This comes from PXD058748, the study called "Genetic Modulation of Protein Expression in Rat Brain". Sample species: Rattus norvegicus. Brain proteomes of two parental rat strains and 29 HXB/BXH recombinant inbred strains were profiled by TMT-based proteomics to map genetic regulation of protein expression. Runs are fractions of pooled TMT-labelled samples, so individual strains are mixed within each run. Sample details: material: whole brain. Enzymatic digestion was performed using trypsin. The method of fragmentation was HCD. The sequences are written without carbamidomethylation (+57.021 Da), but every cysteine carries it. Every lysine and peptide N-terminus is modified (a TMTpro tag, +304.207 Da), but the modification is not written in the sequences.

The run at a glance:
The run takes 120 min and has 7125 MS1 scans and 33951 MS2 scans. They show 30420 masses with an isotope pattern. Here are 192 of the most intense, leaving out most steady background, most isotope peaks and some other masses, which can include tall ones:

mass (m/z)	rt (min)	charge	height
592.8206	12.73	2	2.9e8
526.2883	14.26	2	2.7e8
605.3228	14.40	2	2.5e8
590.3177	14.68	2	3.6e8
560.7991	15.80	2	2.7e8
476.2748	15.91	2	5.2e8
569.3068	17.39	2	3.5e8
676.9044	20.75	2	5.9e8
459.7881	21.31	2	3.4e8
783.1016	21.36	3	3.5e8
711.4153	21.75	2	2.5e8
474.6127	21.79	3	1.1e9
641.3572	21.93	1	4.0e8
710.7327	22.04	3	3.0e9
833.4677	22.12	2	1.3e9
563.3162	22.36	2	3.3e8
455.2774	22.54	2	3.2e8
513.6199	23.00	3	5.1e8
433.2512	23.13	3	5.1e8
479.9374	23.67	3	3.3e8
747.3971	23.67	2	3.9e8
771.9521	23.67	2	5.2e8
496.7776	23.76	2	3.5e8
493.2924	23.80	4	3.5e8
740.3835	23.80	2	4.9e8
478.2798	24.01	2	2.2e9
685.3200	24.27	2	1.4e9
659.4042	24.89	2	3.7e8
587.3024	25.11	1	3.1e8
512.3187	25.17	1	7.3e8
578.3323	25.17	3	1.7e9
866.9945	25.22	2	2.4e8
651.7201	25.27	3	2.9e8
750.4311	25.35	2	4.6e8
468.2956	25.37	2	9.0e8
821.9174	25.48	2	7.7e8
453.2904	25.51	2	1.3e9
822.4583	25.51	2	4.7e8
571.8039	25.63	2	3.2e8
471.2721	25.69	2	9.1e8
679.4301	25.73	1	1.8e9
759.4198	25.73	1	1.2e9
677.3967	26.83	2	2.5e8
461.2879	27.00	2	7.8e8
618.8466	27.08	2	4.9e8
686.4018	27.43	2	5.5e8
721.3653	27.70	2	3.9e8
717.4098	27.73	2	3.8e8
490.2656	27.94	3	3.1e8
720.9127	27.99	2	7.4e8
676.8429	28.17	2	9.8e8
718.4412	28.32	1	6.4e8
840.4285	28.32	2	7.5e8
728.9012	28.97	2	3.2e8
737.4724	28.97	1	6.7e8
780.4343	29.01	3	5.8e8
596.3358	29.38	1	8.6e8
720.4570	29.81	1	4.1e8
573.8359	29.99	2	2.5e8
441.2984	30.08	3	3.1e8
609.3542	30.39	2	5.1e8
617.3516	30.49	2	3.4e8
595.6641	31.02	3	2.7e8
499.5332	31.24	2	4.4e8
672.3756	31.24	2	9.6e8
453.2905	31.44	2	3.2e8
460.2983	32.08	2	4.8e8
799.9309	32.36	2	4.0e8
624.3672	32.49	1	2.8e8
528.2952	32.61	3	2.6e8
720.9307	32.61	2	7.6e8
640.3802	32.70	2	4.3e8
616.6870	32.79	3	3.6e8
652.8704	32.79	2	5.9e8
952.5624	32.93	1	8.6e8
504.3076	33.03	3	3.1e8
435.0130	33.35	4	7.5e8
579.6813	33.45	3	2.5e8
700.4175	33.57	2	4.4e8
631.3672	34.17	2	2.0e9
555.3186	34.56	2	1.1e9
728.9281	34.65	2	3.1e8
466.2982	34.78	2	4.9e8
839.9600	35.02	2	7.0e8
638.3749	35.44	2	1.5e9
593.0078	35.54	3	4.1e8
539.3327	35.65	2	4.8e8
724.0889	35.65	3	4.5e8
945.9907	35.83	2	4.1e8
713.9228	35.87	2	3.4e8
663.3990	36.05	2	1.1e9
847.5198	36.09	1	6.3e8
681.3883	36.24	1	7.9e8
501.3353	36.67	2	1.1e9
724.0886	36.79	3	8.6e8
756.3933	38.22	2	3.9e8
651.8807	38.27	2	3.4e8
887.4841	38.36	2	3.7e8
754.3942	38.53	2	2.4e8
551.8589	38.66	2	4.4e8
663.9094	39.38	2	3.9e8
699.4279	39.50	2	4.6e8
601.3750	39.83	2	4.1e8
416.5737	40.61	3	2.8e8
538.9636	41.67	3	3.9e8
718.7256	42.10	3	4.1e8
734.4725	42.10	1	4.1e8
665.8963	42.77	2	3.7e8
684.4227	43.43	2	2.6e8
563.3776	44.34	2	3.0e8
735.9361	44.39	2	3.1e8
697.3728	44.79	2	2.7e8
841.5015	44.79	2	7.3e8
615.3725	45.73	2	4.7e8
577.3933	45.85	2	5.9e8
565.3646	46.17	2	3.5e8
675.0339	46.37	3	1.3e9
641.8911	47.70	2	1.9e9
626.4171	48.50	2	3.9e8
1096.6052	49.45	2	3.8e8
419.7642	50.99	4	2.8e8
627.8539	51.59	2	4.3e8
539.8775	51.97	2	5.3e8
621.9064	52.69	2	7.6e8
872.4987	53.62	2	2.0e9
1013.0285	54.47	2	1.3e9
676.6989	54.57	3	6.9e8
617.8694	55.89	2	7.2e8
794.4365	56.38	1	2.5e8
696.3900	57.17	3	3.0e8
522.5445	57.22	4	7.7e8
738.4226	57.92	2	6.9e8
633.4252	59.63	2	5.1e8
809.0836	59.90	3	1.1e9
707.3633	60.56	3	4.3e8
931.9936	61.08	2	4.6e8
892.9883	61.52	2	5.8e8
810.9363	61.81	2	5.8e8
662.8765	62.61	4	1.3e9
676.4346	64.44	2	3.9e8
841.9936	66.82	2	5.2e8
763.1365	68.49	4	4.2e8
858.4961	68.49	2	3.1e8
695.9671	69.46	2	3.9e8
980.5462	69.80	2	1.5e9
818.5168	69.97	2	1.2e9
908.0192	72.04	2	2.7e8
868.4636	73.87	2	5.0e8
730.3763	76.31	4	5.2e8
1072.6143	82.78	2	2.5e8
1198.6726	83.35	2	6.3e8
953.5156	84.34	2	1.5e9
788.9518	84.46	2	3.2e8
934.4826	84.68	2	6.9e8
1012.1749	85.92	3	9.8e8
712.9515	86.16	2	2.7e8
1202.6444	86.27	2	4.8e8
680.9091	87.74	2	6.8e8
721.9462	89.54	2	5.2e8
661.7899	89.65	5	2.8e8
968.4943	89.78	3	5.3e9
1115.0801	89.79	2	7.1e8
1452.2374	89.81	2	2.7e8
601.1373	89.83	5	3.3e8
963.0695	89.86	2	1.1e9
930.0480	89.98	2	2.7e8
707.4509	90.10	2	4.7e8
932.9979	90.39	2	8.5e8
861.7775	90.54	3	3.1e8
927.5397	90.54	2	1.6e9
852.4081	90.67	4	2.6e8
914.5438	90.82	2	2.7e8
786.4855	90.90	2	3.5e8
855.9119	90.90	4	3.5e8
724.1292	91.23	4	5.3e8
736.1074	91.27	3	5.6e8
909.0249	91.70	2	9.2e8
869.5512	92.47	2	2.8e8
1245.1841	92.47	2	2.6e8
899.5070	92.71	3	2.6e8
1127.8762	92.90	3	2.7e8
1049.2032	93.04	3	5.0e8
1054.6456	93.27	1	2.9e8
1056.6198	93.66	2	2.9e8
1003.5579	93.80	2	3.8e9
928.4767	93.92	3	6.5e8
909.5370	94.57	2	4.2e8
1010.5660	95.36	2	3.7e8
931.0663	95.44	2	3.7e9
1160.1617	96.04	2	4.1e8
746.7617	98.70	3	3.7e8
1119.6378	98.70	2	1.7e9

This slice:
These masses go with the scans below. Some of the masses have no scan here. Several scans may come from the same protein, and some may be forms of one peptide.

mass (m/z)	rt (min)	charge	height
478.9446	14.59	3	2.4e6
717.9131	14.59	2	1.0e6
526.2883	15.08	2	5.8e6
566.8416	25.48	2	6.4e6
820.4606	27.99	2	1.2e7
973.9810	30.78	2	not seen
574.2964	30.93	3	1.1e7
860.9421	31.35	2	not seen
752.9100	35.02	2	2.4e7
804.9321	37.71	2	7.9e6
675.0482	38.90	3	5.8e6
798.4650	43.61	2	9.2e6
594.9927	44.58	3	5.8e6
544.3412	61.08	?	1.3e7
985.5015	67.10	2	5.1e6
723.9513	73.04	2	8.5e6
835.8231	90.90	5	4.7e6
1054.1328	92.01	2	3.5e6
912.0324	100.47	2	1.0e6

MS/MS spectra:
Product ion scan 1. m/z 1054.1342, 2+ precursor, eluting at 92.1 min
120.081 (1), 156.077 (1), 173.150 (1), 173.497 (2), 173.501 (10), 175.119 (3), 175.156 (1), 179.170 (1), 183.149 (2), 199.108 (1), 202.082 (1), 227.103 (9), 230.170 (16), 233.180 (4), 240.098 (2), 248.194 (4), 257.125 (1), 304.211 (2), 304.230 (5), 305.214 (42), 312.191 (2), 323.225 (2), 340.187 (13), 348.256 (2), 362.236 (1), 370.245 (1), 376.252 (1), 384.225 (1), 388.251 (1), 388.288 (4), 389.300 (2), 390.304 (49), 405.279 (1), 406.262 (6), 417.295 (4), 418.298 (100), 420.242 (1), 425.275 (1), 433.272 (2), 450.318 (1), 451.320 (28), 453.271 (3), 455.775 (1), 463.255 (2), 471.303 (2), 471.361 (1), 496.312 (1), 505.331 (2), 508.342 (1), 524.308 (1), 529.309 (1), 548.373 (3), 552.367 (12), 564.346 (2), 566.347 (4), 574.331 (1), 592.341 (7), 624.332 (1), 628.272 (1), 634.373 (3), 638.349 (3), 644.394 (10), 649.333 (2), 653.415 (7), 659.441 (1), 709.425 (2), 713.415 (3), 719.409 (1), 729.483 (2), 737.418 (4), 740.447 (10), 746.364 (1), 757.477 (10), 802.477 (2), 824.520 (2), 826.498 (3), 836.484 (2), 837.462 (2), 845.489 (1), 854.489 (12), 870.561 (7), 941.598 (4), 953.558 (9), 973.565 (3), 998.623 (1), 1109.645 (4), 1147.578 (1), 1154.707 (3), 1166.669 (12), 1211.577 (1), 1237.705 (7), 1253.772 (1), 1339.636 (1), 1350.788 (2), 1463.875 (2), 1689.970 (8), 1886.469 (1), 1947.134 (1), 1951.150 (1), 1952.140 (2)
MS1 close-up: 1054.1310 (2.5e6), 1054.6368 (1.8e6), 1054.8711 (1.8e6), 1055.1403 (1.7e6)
Peptide matches:
- IPELLAGGVVNSTTK: 99%
Source protein: Leukocyte elastase inhibitor (Serpinb1b, F8WGA3)
What each peak is: 451.320 -> y1+, 552.367 -> y2+, 653.415 -> y3+, 740.447 -> y4+, 854.489 -> y5+, 953.558 -> y6+, 1109.645 -> y8+, 1166.669 -> y9+, 1237.705 -> y10+, 1350.788 -> y11+, 1463.875 -> y12+, 1689.970 -> y14+, 845.489 -> y14++, 418.298 -> b1+, 644.394 -> b3+, 757.477 -> b4+, 870.561 -> b5+, 941.598 -> b6+, 998.623 -> b7+, 1154.707 -> b9+, 1253.772 -> b10+, 836.484 -> y5-H2O+, 837.462 -> y5-NH3+, 390.304 -> a1+, 729.483 -> a4+, 199.108 -> int PE-CO, 202.082 -> int NS, 227.103 -> int PE, 340.187 -> int PEL, 453.271 -> int PELL, 524.308 -> int PELLA, 305.214 -> intact tag

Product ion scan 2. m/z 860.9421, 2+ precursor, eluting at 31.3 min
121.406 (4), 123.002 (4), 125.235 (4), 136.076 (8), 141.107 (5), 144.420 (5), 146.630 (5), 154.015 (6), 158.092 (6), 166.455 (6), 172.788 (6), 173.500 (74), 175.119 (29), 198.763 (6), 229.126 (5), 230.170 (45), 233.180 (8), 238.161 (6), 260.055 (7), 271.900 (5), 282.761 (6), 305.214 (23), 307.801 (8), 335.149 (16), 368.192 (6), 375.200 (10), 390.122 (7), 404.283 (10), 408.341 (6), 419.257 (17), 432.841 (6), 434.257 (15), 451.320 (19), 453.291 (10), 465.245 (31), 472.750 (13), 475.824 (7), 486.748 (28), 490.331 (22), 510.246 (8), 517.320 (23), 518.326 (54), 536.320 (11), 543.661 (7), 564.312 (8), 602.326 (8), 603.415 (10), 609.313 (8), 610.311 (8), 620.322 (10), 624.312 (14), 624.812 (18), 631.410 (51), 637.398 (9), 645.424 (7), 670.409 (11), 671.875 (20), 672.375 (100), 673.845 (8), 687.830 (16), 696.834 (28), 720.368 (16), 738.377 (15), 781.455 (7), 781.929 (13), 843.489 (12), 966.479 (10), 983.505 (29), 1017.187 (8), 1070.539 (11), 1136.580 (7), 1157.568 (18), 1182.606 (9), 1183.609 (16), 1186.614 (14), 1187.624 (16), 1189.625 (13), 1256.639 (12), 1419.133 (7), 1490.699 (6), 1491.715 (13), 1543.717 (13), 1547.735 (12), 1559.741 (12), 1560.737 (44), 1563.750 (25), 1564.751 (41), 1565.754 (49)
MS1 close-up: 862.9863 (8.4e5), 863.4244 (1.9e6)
Peptide matches:
- CVSSPHFQVAER: 99%
Source protein: Serine/threonine-protein phosphatase 2A 56 kDa regulatory subunit (Ppp2r5e, A0ABK0LBC2)
What each peak is: 175.119 -> y1+, 375.200 -> y3+, 602.326 -> y5+, 983.505 -> y8+, 1070.539 -> y9+, 1157.568 -> y10+, 1256.639 -> y11+, 465.245 -> b1+, 564.312 -> b2+, 738.377 -> b4+, 486.748 -> b6++, 624.312 -> b8++, 673.845 -> b9++, 158.092 -> y1-NH3+, 966.479 -> y8-NH3+, 720.368 -> b4-H2O+, 536.320 -> a2+, 305.214 -> intact tag, 624.812 -> b8++ 13C

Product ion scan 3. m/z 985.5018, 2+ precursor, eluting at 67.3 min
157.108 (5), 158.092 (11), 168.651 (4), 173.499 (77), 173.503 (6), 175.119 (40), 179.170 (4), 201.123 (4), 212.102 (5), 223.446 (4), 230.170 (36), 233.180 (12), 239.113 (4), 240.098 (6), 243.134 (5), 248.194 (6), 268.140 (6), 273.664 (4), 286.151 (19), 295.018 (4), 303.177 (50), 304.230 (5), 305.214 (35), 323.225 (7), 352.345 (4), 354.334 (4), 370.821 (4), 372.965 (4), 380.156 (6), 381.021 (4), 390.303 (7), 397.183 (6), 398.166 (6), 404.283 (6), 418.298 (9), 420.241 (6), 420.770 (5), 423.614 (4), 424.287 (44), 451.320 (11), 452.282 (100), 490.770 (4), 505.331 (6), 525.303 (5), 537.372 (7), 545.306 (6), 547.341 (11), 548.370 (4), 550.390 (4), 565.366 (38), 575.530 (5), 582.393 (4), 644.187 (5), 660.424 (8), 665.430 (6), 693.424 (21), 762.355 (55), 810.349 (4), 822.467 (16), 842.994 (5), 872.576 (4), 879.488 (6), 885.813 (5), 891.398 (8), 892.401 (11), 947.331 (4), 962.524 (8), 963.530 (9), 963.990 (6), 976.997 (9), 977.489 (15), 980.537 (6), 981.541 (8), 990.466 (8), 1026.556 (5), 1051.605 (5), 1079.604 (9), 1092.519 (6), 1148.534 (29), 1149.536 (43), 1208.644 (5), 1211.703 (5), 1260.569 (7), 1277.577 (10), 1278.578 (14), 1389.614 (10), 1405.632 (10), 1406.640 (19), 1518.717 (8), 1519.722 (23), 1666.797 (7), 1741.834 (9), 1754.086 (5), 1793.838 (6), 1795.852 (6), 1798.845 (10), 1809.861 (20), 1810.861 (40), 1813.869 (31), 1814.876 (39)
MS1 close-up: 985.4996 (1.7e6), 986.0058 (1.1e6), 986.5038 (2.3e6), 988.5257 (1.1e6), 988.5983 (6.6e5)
Peptide matches:
- FLQEGTVEGCLEQR: 99%
Source protein: C2 calcium-dependent domain containing 5 (C2cd5, A0ABK0LND7)
What each peak is: 175.119 -> y1+, 303.177 -> y2+, 545.306 -> y4+, 762.355 -> y6+, 891.398 -> y7+, 990.466 -> y8+, 1148.534 -> y10+, 1277.577 -> y11+, 1405.632 -> y12+, 1518.717 -> y13+, 452.282 -> b1+, 565.366 -> b2+, 693.424 -> b3+, 822.467 -> b4+, 879.488 -> b5+, 980.537 -> b6+, 1079.604 -> b7+, 1208.644 -> b8+, 157.108 -> y1-H2O+, 158.092 -> y1-NH3+, 286.151 -> y2-NH3+, 962.524 -> b6-H2O+, 424.287 -> a1+, 537.372 -> a2+, 665.430 -> a3+, 1051.605 -> a7+, 201.123 -> int TV, 243.134 -> int LE, 305.214 -> intact tag, 1278.578 -> y11+ 13C

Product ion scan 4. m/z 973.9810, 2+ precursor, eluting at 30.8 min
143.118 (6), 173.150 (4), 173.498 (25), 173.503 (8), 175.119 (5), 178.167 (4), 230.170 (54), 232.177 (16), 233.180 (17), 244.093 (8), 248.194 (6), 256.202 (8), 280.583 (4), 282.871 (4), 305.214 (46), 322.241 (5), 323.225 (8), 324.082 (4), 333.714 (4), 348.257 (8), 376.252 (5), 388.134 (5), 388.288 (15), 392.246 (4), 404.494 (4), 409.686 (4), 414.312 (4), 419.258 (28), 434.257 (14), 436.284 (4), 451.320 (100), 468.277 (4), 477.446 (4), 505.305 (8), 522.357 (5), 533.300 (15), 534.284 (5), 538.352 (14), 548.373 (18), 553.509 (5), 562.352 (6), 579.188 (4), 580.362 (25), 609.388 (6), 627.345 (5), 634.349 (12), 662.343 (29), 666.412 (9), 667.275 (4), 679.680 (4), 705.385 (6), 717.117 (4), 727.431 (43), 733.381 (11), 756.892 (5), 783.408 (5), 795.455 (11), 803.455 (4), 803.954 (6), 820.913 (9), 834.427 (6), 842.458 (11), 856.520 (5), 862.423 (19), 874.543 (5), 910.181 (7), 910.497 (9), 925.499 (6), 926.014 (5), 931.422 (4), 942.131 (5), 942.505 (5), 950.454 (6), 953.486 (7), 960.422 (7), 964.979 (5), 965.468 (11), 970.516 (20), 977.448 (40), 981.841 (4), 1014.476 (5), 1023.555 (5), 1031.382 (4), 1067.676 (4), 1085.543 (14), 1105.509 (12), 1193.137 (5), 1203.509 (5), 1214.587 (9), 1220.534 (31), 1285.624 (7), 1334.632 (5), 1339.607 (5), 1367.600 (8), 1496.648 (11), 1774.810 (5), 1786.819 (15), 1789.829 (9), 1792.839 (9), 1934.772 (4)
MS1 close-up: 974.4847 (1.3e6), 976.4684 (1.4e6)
Peptide matches:
- NNEAEDQDFEK: 99%
Source protein: Elongin-A (Eloa, Q63187)
What each peak is: 451.320 -> y1+, 580.362 -> y2+, 727.431 -> y3+, 842.458 -> y4+, 970.516 -> y5+, 1085.543 -> y6+, 1214.587 -> y7+, 1285.624 -> y8+, 419.258 -> b1+, 533.300 -> b2+, 662.343 -> b3+, 733.381 -> b4+, 862.423 -> b5+, 977.448 -> b6+, 1105.509 -> b7+, 1220.534 -> b8+, 1367.600 -> b9+, 1496.648 -> b10+, 562.352 -> y2-H2O+, 953.486 -> y5-NH3+, 960.422 -> b6-NH3+, 1203.509 -> b8-NH3+, 505.305 -> a2+, 634.349 -> a3+, 705.385 -> a4+, 834.427 -> a5+, 1339.607 -> a9+, 964.979 -> precursor-H2O++, 965.468 -> precursor-NH3++, 244.093 -> int NE, 305.214 -> intact tag

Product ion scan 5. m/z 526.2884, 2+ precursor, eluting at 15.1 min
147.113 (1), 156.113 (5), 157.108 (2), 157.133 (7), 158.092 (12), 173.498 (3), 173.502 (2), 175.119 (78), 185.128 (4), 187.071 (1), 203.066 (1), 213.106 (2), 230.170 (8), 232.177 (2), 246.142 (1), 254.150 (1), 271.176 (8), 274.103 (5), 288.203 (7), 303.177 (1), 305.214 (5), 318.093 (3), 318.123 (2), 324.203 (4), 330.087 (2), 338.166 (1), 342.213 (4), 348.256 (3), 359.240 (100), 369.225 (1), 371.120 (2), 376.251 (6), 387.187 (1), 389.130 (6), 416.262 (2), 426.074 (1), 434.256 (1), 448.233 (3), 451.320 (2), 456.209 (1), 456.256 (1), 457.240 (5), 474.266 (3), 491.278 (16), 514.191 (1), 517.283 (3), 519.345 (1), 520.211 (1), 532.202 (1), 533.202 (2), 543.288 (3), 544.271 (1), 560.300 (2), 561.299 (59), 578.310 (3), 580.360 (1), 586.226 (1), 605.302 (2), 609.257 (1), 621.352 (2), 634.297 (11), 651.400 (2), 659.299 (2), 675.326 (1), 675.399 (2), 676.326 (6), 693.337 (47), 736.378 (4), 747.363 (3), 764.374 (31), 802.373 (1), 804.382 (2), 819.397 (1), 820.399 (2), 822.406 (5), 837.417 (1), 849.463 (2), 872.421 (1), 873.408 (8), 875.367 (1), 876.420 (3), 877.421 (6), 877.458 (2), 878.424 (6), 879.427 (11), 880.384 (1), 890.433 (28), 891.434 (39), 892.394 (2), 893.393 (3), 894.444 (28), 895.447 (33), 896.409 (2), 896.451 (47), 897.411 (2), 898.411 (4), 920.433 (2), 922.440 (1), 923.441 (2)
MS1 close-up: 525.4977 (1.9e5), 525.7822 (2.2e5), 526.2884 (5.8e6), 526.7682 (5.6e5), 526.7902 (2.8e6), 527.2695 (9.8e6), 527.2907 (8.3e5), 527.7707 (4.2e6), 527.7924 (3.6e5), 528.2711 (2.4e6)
Peptide matches:
- ADSDAIR: 98%
Source protein: 55 kDa erythrocyte membrane protein (Mpp1, Q6F6B2)
What each peak is: 175.119 -> y1+, 288.203 -> y2+, 359.240 -> y3+, 474.266 -> y4+, 561.299 -> y5+, 676.326 -> y6+, 376.251 -> b1+, 491.278 -> b2+, 578.310 -> b3+, 693.337 -> b4+, 764.374 -> b5+, 877.458 -> b6+, 157.108 -> y1-H2O+, 158.092 -> y1-NH3+, 271.176 -> y2-NH3+, 342.213 -> y3-NH3+, 456.256 -> y4-H2O+, 457.240 -> y4-NH3+, 543.288 -> y5-H2O+, 544.271 -> y5-NH3+, 659.299 -> y6-NH3+, 560.300 -> b3-H2O+, 675.326 -> b4-H2O+, 348.256 -> a1+, 736.378 -> a5+, 849.463 -> a6+, 517.283 -> precursor-H2O++, 157.133 -> int AI-CO, 185.128 -> int AI, 187.071 -> int DA, 203.066 -> int DS, 274.103 -> int SDA, 318.093 -> int DSD, 387.187 -> int SDAI, 389.130 -> int DSDA, 305.214 -> intact tag

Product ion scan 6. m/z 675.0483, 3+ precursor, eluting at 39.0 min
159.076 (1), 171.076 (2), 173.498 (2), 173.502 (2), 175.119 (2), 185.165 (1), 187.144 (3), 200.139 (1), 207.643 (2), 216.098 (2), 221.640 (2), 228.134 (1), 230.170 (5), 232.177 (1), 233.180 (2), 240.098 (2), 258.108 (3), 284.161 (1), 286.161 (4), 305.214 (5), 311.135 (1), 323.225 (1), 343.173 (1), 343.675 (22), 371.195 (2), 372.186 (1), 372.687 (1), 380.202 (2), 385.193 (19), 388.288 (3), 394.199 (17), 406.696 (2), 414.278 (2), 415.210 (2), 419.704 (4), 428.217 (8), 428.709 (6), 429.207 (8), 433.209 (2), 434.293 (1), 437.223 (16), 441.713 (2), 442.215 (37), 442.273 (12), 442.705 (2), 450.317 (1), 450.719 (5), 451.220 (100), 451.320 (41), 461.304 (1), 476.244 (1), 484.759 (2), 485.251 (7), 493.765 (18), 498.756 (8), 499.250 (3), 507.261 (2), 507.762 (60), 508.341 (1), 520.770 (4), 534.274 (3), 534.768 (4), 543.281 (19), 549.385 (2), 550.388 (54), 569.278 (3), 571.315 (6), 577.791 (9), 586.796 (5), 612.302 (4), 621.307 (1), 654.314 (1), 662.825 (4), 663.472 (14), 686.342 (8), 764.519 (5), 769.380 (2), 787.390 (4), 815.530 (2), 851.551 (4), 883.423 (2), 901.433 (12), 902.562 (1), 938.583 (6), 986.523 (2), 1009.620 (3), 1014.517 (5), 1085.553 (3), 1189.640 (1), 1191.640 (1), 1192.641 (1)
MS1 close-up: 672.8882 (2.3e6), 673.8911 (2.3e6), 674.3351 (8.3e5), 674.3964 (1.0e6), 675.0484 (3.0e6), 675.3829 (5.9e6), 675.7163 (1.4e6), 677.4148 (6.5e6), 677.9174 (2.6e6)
Peptide matches:
- HEDTNLASSTIVK: 99%
Source protein: Beta-arrestin-2 (Arrb2, P29067)
What each peak is: 451.320 -> y1+, 550.388 -> y2+, 663.472 -> y3+, 764.519 -> y4+, 851.551 -> y5+, 938.583 -> y6+, 1009.620 -> y7+, 442.273 -> b1+, 221.640 -> b1++, 571.315 -> b2+, 286.161 -> b2++, 686.342 -> b3+, 343.675 -> b3++, 787.390 -> b4+, 394.199 -> b4++, 901.433 -> b5+, 451.220 -> b5++, 1014.517 -> b6+, 507.762 -> b6++, 1085.553 -> b7+, 543.281 -> b7++, 586.796 -> b8++, 434.293 -> y1-NH3+, 769.380 -> b4-H2O+, 385.193 -> b4-H2O++, 883.423 -> b5-H2O+, 442.215 -> b5-H2O++, 442.705 -> b5-NH3++, 498.756 -> b6-H2O++, 499.250 -> b6-NH3++, 534.274 -> b7-H2O++, 534.768 -> b7-NH3++, 577.791 -> b8-H2O++, 621.307 -> b9-H2O++, 414.278 -> a1+, 986.523 -> a6+, 159.076 -> int AS, 200.139 -> int NL-CO, 216.098 -> int TN, 228.134 -> int NL, 305.214 -> intact tag

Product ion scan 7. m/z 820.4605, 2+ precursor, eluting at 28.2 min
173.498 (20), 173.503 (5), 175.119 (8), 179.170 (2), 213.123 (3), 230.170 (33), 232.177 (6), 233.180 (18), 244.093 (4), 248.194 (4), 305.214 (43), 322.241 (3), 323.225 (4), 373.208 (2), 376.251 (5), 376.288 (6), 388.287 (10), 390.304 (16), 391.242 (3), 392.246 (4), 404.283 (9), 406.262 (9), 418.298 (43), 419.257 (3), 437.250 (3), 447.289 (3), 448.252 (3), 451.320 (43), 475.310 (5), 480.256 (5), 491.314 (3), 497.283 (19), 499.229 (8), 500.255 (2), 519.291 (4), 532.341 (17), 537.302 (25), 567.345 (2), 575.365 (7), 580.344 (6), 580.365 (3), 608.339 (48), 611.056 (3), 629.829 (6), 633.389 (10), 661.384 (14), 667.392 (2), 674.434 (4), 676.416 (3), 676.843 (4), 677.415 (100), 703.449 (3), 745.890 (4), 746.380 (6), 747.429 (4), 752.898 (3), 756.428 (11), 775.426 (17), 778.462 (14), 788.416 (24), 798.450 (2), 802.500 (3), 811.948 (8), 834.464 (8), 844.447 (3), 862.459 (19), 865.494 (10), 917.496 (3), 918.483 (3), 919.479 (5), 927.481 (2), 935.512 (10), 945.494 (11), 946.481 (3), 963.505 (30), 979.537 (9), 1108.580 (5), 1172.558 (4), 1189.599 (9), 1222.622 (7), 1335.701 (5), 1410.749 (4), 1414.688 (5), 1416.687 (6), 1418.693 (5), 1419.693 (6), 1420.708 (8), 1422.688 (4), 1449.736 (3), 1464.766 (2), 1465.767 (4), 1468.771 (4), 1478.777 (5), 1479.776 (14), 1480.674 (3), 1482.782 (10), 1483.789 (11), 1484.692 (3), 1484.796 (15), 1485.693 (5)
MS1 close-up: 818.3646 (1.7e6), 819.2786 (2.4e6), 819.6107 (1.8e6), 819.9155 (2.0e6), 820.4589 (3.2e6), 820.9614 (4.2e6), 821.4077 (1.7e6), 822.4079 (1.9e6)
Peptide matches:
- LNENSTPEK: 99%
Source protein: Sodium channel protein type 2 subunit alpha (Scn2a, P04775)
What each peak is: 451.320 -> y1+, 580.365 -> y2+, 677.415 -> y3+, 778.462 -> y4+, 865.494 -> y5+, 979.537 -> y6+, 1108.580 -> y7+, 1222.622 -> y8+, 418.298 -> b1+, 532.341 -> b2+, 661.384 -> b3+, 775.426 -> b4+, 862.459 -> b5+, 963.505 -> b6+, 1189.599 -> b8+, 844.447 -> b5-H2O+, 945.494 -> b6-H2O+, 946.481 -> b6-NH3+, 390.304 -> a1+, 633.389 -> a3+, 747.429 -> a4+, 834.464 -> a5+, 935.512 -> a6+, 811.948 -> precursor-NH3++, 244.093 -> int NE, 305.214 -> intact tag

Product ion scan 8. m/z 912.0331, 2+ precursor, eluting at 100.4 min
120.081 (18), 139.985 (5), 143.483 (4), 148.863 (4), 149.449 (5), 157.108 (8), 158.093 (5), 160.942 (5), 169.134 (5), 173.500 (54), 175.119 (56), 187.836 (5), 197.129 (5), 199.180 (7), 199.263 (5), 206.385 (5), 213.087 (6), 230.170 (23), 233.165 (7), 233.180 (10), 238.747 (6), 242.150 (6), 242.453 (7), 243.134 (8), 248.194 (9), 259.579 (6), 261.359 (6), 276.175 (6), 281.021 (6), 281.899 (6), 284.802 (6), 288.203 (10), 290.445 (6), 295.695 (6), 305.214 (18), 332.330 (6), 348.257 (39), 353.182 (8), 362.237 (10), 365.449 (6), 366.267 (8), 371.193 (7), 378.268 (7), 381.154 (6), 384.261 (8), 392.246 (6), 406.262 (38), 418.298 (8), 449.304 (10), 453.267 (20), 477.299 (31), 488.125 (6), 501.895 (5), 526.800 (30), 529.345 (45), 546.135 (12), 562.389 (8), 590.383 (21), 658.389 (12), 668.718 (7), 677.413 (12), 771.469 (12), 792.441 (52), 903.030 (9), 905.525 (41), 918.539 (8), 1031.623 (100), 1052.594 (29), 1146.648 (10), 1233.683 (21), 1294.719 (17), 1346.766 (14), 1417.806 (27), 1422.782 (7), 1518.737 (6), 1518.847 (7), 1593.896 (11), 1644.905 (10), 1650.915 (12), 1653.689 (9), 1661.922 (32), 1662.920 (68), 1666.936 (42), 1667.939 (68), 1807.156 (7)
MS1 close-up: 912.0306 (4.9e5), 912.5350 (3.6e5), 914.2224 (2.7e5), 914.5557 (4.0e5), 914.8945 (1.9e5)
Peptide matches:
- TALSDLFLEQLLR: 99%
Source protein: 55 kDa erythrocyte membrane protein (Mpp1, Q6F6B2)
What each peak is: 175.119 -> y1+, 288.203 -> y2+, 529.345 -> y4+, 658.389 -> y5+, 771.469 -> y6+, 918.539 -> y7+, 1031.623 -> y8+, 1146.648 -> y9+, 1233.683 -> y10+, 1346.766 -> y11+, 1417.806 -> y12+, 406.262 -> b1+, 477.299 -> b2+, 590.383 -> b3+, 677.413 -> b4+, 792.441 -> b5+, 905.525 -> b6+, 1052.594 -> b7+, 1294.719 -> b9+, 1422.782 -> b10+, 157.108 -> y1-H2O+, 158.093 -> y1-NH3+, 384.261 -> y3-NH3+, 1518.847 -> b11-NH3+, 378.268 -> a1+, 449.304 -> a2+, 562.389 -> a3+, 903.030 -> precursor-H2O++, 242.150 -> int QL, 243.134 -> int LE, 353.182 -> int LEQ-H2O, 371.193 -> int LEQ, 120.081 -> imm F, 305.214 -> intact tag

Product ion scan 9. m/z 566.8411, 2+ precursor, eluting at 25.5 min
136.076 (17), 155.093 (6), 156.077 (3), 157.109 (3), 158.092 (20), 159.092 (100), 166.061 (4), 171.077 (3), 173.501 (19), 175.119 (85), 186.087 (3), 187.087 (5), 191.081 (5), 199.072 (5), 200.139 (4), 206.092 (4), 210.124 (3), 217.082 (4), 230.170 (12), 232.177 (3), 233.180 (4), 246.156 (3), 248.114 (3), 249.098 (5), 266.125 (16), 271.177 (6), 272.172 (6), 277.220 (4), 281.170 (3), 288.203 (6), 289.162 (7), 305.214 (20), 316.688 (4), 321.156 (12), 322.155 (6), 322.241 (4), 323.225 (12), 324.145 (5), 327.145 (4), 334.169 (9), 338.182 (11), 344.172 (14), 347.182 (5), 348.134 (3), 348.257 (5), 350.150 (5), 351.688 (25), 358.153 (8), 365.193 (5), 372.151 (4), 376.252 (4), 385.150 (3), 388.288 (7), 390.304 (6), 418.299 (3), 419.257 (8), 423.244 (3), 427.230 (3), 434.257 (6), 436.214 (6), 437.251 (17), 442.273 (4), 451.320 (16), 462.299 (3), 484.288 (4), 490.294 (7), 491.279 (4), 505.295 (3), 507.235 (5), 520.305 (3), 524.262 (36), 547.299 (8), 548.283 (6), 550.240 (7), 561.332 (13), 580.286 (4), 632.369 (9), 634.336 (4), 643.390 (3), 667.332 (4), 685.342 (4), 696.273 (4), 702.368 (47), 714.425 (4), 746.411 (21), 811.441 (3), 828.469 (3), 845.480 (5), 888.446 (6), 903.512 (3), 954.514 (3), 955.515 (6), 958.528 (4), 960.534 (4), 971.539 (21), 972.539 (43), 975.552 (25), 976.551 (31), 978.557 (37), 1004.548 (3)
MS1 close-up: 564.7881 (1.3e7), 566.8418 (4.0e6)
Peptide matches:
- NAAANVLR: 99%
Source protein: Small conductance calcium-activated potassium channel protein 3 (Kcnn3, P70605) (or a close relative)
What each peak is: 175.119 -> y1+, 288.203 -> y2+, 643.390 -> y6+, 714.425 -> y7+, 419.257 -> b1+, 490.294 -> b2+, 561.332 -> b3+, 632.369 -> b4+, 746.411 -> b5+, 845.480 -> b6+, 157.109 -> y1-H2O+, 158.092 -> y1-NH3+, 271.177 -> y2-NH3+, 484.288 -> y4-NH3+, 462.299 -> a2+, 305.214 -> intact tag

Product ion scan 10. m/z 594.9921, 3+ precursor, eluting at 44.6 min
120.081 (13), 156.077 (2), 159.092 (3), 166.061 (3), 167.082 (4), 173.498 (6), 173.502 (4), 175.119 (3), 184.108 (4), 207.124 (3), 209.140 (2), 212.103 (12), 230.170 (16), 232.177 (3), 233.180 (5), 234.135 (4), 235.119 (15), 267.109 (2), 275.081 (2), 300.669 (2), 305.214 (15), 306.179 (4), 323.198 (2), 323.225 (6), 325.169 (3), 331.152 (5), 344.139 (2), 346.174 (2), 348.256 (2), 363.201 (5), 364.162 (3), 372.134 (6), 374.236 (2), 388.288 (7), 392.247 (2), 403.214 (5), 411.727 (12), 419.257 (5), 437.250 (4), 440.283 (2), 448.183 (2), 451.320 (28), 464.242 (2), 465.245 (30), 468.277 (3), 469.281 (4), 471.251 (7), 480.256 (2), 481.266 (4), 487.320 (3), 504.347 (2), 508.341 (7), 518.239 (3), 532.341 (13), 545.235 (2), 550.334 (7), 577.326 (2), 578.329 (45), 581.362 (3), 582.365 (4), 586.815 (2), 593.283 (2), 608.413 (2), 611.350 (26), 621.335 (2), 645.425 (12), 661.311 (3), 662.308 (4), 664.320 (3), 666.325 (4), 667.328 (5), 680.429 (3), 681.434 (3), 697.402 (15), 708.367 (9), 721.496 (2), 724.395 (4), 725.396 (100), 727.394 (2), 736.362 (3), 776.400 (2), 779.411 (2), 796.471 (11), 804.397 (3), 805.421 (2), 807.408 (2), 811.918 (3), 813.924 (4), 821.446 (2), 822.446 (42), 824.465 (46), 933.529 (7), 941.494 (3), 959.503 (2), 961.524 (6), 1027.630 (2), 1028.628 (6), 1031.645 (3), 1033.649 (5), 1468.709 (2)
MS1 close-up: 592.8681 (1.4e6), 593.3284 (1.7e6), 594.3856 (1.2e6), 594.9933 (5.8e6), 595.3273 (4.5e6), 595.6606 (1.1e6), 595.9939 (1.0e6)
Peptide matches:
- CLFVHPNCK: 99%
Source protein: Zinc finger CCCH domain-containing protein 14 (Zc3h14, Q7TMD5)
What each peak is: 451.320 -> y1+, 611.350 -> y2+, 306.179 -> y2++, 363.201 -> y3++, 822.446 -> y4+, 411.727 -> y4++, 959.503 -> y5+, 480.256 -> y5++, 465.245 -> b1+, 578.329 -> b2+, 725.396 -> b3+, 824.465 -> b4+, 961.524 -> b5+, 481.266 -> b5++, 586.815 -> b7++, 708.367 -> y3-NH3+, 805.421 -> y4-NH3+, 403.214 -> y4-NH3++, 437.250 -> a1+, 550.334 -> a2+, 697.402 -> a3+, 796.471 -> a4+, 933.529 -> a5+, 184.108 -> int PN-CO, 207.124 -> int HP-CO, 212.103 -> int PN, 235.119 -> int HP, 275.081 -> int NC, 372.134 -> int PNC, 120.081 -> imm F, 305.214 -> intact tag

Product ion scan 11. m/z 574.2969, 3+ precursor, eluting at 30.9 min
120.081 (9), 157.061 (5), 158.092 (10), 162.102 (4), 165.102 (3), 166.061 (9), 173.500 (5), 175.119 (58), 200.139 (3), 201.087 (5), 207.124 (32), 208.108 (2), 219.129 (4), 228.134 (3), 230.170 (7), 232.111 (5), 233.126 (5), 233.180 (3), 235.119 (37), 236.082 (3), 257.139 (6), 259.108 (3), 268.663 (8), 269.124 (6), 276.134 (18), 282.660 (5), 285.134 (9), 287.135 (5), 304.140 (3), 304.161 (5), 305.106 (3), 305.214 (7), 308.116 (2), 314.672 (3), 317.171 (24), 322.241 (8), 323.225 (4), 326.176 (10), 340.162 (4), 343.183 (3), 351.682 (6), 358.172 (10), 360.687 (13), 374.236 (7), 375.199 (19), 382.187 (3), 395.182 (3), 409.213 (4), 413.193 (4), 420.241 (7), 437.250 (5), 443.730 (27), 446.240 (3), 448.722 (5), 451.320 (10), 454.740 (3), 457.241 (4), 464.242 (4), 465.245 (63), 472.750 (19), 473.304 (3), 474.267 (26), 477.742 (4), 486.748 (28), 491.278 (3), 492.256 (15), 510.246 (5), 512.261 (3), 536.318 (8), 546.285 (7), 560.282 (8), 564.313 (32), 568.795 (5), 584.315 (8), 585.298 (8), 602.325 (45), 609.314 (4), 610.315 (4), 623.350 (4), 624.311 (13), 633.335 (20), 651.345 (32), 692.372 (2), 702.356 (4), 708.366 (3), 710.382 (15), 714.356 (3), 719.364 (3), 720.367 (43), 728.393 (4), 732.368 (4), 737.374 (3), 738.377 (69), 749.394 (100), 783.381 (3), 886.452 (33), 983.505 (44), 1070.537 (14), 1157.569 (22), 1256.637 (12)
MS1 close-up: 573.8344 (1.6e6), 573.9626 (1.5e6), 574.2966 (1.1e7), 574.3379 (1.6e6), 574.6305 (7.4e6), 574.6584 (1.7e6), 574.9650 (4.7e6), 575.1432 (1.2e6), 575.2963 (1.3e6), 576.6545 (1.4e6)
Same neutral mass as scan 2, in a different charge state and at about the same time. The peaks in common include that scan's b8++, y1+, y3+, y5+, y8+, y9+, y10+ and y11+.
Peptide matches:
- CVSSPHFQVAER: 99%
Source protein: Serine/threonine-protein phosphatase 2A 56 kDa regulatory subunit (Ppp2r5e, A0ABK0LBC2)
What each peak is: 175.119 -> y1+, 304.161 -> y2+, 375.199 -> y3+, 474.267 -> y4+, 602.325 -> y5+, 749.394 -> y6+, 886.452 -> y7+, 443.730 -> y7++, 983.505 -> y8+, 492.256 -> y8++, 1070.537 -> y9+, 1157.569 -> y10+, 1256.637 -> y11+, 465.245 -> b1+, 564.313 -> b2+, 651.345 -> b3+, 738.377 -> b4+, 486.748 -> b6++, 560.282 -> b7++, 624.311 -> b8++, 158.092 -> y1-NH3+, 287.135 -> y2-NH3+, 358.172 -> y3-NH3+, 457.241 -> y4-NH3+, 584.315 -> y5-H2O+, 585.298 -> y5-NH3+, 732.368 -> y6-NH3+, 633.335 -> b3-H2O+, 720.367 -> b4-H2O+, 477.742 -> b6-H2O++, 437.250 -> a1+, 536.318 -> a2+, 623.350 -> a3+, 710.382 -> a4+, 200.139 -> int QV-CO, 201.087 -> int AE, 207.124 -> int PH-CO, 228.134 -> int QV, 235.119 -> int PH, 257.139 -> int HF-CO, 276.134 -> int FQ, 285.134 -> int HF, 382.187 -> int PHF, 413.193 -> int HFQ, 446.240 -> int FQVA, 510.246 -> int PHFQ, 512.261 -> int HFQV, 609.314 -> int PHFQV, 120.081 -> imm F, 305.214 -> intact tag

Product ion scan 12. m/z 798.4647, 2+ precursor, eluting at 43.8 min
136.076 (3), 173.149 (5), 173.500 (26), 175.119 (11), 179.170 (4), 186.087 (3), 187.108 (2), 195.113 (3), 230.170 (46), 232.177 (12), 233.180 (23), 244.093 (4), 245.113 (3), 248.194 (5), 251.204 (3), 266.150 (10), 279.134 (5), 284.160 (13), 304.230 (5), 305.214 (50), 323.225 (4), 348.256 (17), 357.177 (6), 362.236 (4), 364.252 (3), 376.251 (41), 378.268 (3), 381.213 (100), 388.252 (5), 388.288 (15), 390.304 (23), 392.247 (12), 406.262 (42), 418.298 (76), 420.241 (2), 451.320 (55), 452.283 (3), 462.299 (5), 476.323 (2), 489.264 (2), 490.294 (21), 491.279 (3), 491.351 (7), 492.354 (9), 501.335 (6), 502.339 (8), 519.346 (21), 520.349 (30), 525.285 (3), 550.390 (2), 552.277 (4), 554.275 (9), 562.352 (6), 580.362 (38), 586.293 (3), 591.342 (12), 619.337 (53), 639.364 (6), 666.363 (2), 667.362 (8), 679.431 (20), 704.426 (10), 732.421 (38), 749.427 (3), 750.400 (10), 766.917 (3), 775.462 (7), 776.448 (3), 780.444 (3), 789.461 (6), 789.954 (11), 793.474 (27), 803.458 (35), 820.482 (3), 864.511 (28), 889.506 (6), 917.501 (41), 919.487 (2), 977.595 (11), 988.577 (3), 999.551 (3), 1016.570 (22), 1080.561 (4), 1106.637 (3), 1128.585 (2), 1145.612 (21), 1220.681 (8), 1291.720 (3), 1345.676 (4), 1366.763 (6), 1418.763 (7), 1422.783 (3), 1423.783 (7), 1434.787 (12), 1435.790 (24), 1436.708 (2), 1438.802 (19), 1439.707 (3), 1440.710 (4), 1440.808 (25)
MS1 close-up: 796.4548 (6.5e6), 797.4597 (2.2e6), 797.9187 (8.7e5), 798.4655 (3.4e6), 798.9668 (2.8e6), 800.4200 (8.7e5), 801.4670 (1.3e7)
Peptide matches:
- ANELANVEK: 99%
Source protein: SMCR8-C9orf72 complex subunit (Smcr8, D3ZJR6)
What each peak is: 451.320 -> y1+, 580.362 -> y2+, 679.431 -> y3+, 793.474 -> y4+, 864.511 -> y5+, 977.595 -> y6+, 1106.637 -> y7+, 1220.681 -> y8+, 376.251 -> b1+, 490.294 -> b2+, 619.337 -> b3+, 732.421 -> b4+, 803.458 -> b5+, 917.501 -> b6+, 1016.570 -> b7+, 1145.612 -> b8+, 562.352 -> y2-H2O+, 775.462 -> y4-H2O+, 776.448 -> y4-NH3+, 999.551 -> b7-NH3+, 1128.585 -> b8-NH3+, 348.256 -> a1+, 462.299 -> a2+, 591.342 -> a3+, 704.426 -> a4+, 889.506 -> a6+, 988.577 -> a7+, 789.461 -> precursor-H2O++, 789.954 -> precursor-NH3++, 357.177 -> int NEL, 305.214 -> intact tag

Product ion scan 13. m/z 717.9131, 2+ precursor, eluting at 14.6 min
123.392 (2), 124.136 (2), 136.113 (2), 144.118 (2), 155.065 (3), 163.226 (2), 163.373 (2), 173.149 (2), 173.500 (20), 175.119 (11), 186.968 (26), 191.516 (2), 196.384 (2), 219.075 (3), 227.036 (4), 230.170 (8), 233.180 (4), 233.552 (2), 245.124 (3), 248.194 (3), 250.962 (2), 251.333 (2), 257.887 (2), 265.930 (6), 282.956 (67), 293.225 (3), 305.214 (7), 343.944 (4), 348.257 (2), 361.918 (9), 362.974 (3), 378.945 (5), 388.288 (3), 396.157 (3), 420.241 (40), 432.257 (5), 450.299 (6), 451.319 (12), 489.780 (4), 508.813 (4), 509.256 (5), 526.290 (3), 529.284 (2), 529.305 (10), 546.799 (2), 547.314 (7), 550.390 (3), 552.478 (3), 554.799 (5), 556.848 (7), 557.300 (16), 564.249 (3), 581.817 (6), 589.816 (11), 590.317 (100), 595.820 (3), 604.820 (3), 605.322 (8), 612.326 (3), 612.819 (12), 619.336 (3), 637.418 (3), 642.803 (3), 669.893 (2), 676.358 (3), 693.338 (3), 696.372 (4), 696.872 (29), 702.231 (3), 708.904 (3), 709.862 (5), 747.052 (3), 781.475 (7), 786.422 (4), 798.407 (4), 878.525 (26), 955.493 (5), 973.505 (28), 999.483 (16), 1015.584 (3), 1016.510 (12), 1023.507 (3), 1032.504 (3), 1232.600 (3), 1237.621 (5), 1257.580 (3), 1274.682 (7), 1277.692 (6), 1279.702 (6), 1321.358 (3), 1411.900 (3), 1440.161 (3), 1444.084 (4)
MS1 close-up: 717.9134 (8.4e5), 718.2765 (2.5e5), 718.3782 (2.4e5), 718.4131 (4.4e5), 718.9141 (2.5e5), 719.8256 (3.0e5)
Peptide matches:
- DHPGSSVK: 95%
Source protein: Sodium channel protein type 2 subunit alpha (Scn2a, P04775)
What each peak is: 451.319 -> y1+, 550.390 -> y2+, 637.418 -> y3+, 781.475 -> y5+, 878.525 -> y6+, 1015.584 -> y7+, 420.241 -> b1+, 557.300 -> b2+, 798.407 -> b5+, 529.305 -> a2+, 708.904 -> precursor-H2O++, 305.214 -> intact tag

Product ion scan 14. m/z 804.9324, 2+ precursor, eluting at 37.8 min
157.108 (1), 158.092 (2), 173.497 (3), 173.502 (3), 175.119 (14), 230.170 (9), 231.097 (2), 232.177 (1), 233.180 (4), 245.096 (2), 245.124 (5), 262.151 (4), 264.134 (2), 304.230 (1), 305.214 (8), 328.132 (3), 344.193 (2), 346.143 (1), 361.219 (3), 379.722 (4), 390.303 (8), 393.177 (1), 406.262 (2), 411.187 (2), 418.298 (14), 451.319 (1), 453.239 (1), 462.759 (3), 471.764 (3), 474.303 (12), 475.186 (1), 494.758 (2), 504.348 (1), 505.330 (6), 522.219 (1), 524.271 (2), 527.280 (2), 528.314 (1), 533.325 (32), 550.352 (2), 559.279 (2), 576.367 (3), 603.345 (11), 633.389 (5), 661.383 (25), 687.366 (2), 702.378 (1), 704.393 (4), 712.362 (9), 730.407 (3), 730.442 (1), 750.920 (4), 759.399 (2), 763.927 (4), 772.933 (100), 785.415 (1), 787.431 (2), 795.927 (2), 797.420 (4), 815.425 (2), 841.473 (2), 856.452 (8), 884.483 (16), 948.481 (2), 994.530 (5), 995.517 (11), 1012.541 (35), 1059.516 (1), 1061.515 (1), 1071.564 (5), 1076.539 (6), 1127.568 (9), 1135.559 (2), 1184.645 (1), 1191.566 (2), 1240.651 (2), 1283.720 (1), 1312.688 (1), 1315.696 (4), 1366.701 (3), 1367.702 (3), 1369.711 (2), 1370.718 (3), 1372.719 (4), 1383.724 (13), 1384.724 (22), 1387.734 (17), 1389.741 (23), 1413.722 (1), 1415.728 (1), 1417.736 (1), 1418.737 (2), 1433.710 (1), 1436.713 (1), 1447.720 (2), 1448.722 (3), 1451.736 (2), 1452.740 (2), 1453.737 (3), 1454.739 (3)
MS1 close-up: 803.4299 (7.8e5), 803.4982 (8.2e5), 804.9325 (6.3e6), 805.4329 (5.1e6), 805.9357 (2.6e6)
Peptide matches:
- LDQPM[Oxidation]TEIVSR: 99%
Source protein: Ubiquitin-like modifier-activating enzyme 1 (Uba1, Q5U300)
What each peak is: 175.119 -> y1+, 262.151 -> y2+, 361.219 -> y3+, 474.303 -> y4+, 603.345 -> y5+, 704.393 -> y6+, 948.481 -> y8+, 1076.539 -> y9+, 1191.566 -> y10+, 418.298 -> b1+, 533.325 -> b2+, 661.383 -> b3+, 1135.559 -> b7+, 157.108 -> y1-H2O+, 158.092 -> y1-NH3+, 245.124 -> y2-NH3+, 344.193 -> y3-NH3+, 687.366 -> y6-NH3+, 787.431 -> y7-CH4SO+, 884.483 -> y8-CH4SO+, 1012.541 -> y9-CH4SO+, 1059.516 -> y9-NH3+, 1127.568 -> y10-CH4SO+, 841.473 -> b5-CH4SO+, 1071.564 -> b7-CH4SO+, 1184.645 -> b8-CH4SO+, 1283.720 -> b9-CH4SO+, 390.303 -> a1+, 505.330 -> a2+, 633.389 -> a3+, 772.933 -> precursor-CH4SO++, 795.927 -> precursor-H2O++, 328.132 -> int PM[Oxidation]T-H2O, 346.143 -> int PM[Oxidation]T, 475.186 -> int PM[Oxidation]TE, 305.214 -> intact tag

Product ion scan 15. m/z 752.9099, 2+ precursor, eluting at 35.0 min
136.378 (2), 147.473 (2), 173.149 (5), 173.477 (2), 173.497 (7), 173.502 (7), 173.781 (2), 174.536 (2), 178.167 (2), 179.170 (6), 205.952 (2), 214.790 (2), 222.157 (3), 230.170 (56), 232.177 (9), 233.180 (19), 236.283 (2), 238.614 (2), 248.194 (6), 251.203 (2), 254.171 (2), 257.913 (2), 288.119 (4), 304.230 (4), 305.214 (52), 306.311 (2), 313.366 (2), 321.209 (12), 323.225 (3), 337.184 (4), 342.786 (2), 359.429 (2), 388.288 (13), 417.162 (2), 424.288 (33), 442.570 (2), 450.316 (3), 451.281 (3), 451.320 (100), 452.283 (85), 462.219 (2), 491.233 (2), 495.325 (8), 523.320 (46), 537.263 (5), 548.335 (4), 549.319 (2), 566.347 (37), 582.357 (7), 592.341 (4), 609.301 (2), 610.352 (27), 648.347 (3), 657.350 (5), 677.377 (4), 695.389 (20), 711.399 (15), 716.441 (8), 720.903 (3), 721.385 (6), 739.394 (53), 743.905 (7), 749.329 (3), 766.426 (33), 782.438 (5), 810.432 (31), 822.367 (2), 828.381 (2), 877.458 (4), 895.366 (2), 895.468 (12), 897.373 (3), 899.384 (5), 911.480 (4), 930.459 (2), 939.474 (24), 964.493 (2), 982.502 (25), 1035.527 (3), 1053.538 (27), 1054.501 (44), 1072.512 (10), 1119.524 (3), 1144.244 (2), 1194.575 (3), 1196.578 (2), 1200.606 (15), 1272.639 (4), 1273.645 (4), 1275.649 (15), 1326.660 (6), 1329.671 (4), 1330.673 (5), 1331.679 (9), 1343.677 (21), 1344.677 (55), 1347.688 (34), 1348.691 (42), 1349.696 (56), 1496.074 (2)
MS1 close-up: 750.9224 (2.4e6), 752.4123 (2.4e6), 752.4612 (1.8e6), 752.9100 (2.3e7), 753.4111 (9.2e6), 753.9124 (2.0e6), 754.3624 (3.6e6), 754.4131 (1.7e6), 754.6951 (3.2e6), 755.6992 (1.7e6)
Peptide matches:
- FASEAEDK: 99%
Source protein: Leucine--tRNA ligase, cytoplasmic (Lars1, Q5PPJ6)
What each peak is: 451.320 -> y1+, 566.347 -> y2+, 695.389 -> y3+, 766.426 -> y4+, 895.468 -> y5+, 982.502 -> y6+, 1053.538 -> y7+, 452.283 -> b1+, 523.320 -> b2+, 610.352 -> b3+, 739.394 -> b4+, 810.432 -> b5+, 939.474 -> b6+, 1054.501 -> b7+, 548.335 -> y2-H2O+, 549.319 -> y2-NH3+, 677.377 -> y3-H2O+, 877.458 -> y5-H2O+, 964.493 -> y6-H2O+, 1035.527 -> y7-H2O+, 592.341 -> b3-H2O+, 721.385 -> b4-H2O+, 424.288 -> a1+, 495.325 -> a2+, 582.357 -> a3+, 711.399 -> a4+, 782.438 -> a5+, 911.480 -> a6+, 743.905 -> precursor-H2O++, 288.119 -> int ASE, 417.162 -> int SEAE, 305.214 -> intact tag

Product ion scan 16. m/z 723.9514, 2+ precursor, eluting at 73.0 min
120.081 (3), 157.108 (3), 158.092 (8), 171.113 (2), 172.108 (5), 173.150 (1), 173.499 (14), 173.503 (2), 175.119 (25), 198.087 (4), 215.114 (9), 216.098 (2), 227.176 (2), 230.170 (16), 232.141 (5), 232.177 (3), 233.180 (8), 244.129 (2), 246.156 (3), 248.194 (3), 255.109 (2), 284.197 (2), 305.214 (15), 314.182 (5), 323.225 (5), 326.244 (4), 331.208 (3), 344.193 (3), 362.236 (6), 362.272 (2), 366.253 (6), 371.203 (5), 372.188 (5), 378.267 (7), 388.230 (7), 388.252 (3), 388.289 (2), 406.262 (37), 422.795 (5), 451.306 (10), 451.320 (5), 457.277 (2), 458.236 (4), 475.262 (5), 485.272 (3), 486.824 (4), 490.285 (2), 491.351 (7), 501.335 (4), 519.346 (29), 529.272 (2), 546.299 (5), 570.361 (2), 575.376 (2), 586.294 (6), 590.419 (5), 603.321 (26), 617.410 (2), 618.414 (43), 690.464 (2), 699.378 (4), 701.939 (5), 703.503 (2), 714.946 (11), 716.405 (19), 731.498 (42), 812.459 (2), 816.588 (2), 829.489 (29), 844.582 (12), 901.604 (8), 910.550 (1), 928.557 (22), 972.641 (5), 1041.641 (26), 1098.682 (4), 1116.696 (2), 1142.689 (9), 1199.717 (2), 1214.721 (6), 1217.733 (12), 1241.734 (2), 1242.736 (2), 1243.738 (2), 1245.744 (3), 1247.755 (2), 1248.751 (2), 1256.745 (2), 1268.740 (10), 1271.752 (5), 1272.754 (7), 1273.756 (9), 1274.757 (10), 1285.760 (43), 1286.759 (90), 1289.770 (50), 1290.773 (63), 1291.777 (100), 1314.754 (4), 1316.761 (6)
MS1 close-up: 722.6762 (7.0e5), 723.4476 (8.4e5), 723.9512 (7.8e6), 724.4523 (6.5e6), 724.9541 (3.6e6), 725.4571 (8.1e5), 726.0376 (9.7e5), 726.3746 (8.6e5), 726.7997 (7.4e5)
Peptide matches:
- TLVLIGASGVGR: 99%
Source protein: 55 kDa erythrocyte membrane protein (Mpp1, Q6F6B2)
What each peak is: 175.119 -> y1+, 232.141 -> y2+, 331.208 -> y3+, 388.230 -> y4+, 475.262 -> y5+, 546.299 -> y6+, 603.321 -> y7+, 716.405 -> y8+, 829.489 -> y9+, 928.557 -> y10+, 1041.641 -> y11+, 406.262 -> b1+, 519.346 -> b2+, 618.414 -> b3+, 731.498 -> b4+, 844.582 -> b5+, 901.604 -> b6+, 972.641 -> b7+, 1116.696 -> b9+, 157.108 -> y1-H2O+, 158.092 -> y1-NH3+, 215.114 -> y2-NH3+, 314.182 -> y3-NH3+, 371.203 -> y4-NH3+, 458.236 -> y5-NH3+, 529.272 -> y6-NH3+, 586.294 -> y7-NH3+, 699.378 -> y8-NH3+, 812.459 -> y9-NH3+, 910.550 -> y10-H2O+, 501.335 -> b2-H2O+, 1098.682 -> b9-H2O+, 378.267 -> a1+, 491.351 -> a2+, 590.419 -> a3+, 703.503 -> a4+, 816.588 -> a5+, 714.946 -> precursor-H2O++, 171.113 -> int IG, 198.087 -> int GAS-H2O, 216.098 -> int GAS, 227.176 -> int LI, 244.129 -> int SGV, 284.197 -> int LIG, 326.244 -> int LVL, 305.214 -> intact tag

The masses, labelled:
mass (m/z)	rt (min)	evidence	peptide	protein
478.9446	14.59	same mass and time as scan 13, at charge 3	DHPGSSVK	Scn2a
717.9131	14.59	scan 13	DHPGSSVK	Scn2a
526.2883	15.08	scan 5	ADSDAIR	Mpp1
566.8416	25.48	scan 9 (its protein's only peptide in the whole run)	NAAANVLR	Kcnn3 (or a close relative) (rests on one peptide)
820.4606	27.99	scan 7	LNENSTPEK	Scn2a
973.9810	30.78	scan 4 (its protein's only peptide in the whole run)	NNEAEDQDFEK	Eloa (rests on one peptide)
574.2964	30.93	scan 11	CVSSPHFQVAER	Ppp2r5e
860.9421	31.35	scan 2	CVSSPHFQVAER	Ppp2r5e
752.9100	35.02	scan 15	FASEAEDK	Lars1
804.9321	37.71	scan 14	LDQPM[Oxidation]TEIVSR	Uba1
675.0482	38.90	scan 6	HEDTNLASSTIVK	Arrb2
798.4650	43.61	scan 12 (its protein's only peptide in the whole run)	ANELANVEK	Smcr8 (rests on one peptide)
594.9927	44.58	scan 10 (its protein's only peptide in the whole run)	CLFVHPNCK	Zc3h14 (rests on one peptide)
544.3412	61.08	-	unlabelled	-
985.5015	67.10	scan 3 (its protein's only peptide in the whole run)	FLQEGTVEGCLEQR	C2cd5 (rests on one peptide)
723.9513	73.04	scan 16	TLVLIGASGVGR	Mpp1
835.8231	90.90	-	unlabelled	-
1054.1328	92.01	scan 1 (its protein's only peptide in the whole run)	IPELLAGGVVNSTTK	Serpinb1b (rests on one peptide)
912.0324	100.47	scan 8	TALSDLFLEQLLR	Mpp1

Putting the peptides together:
- Scans 5, 8 and 16: 3 peptides of 55 kDa erythrocyte membrane protein (Mpp1, Q6F6B2). These scans cover residues 21-33, 285-296 and 418-424 of its 467 residues.
- Scans 7 and 13: 2 peptides of Sodium channel protein type 2 subunit alpha (Scn2a, P04775). These scans cover residues 1736-1743 and 1954-1962 of its 2005 residues.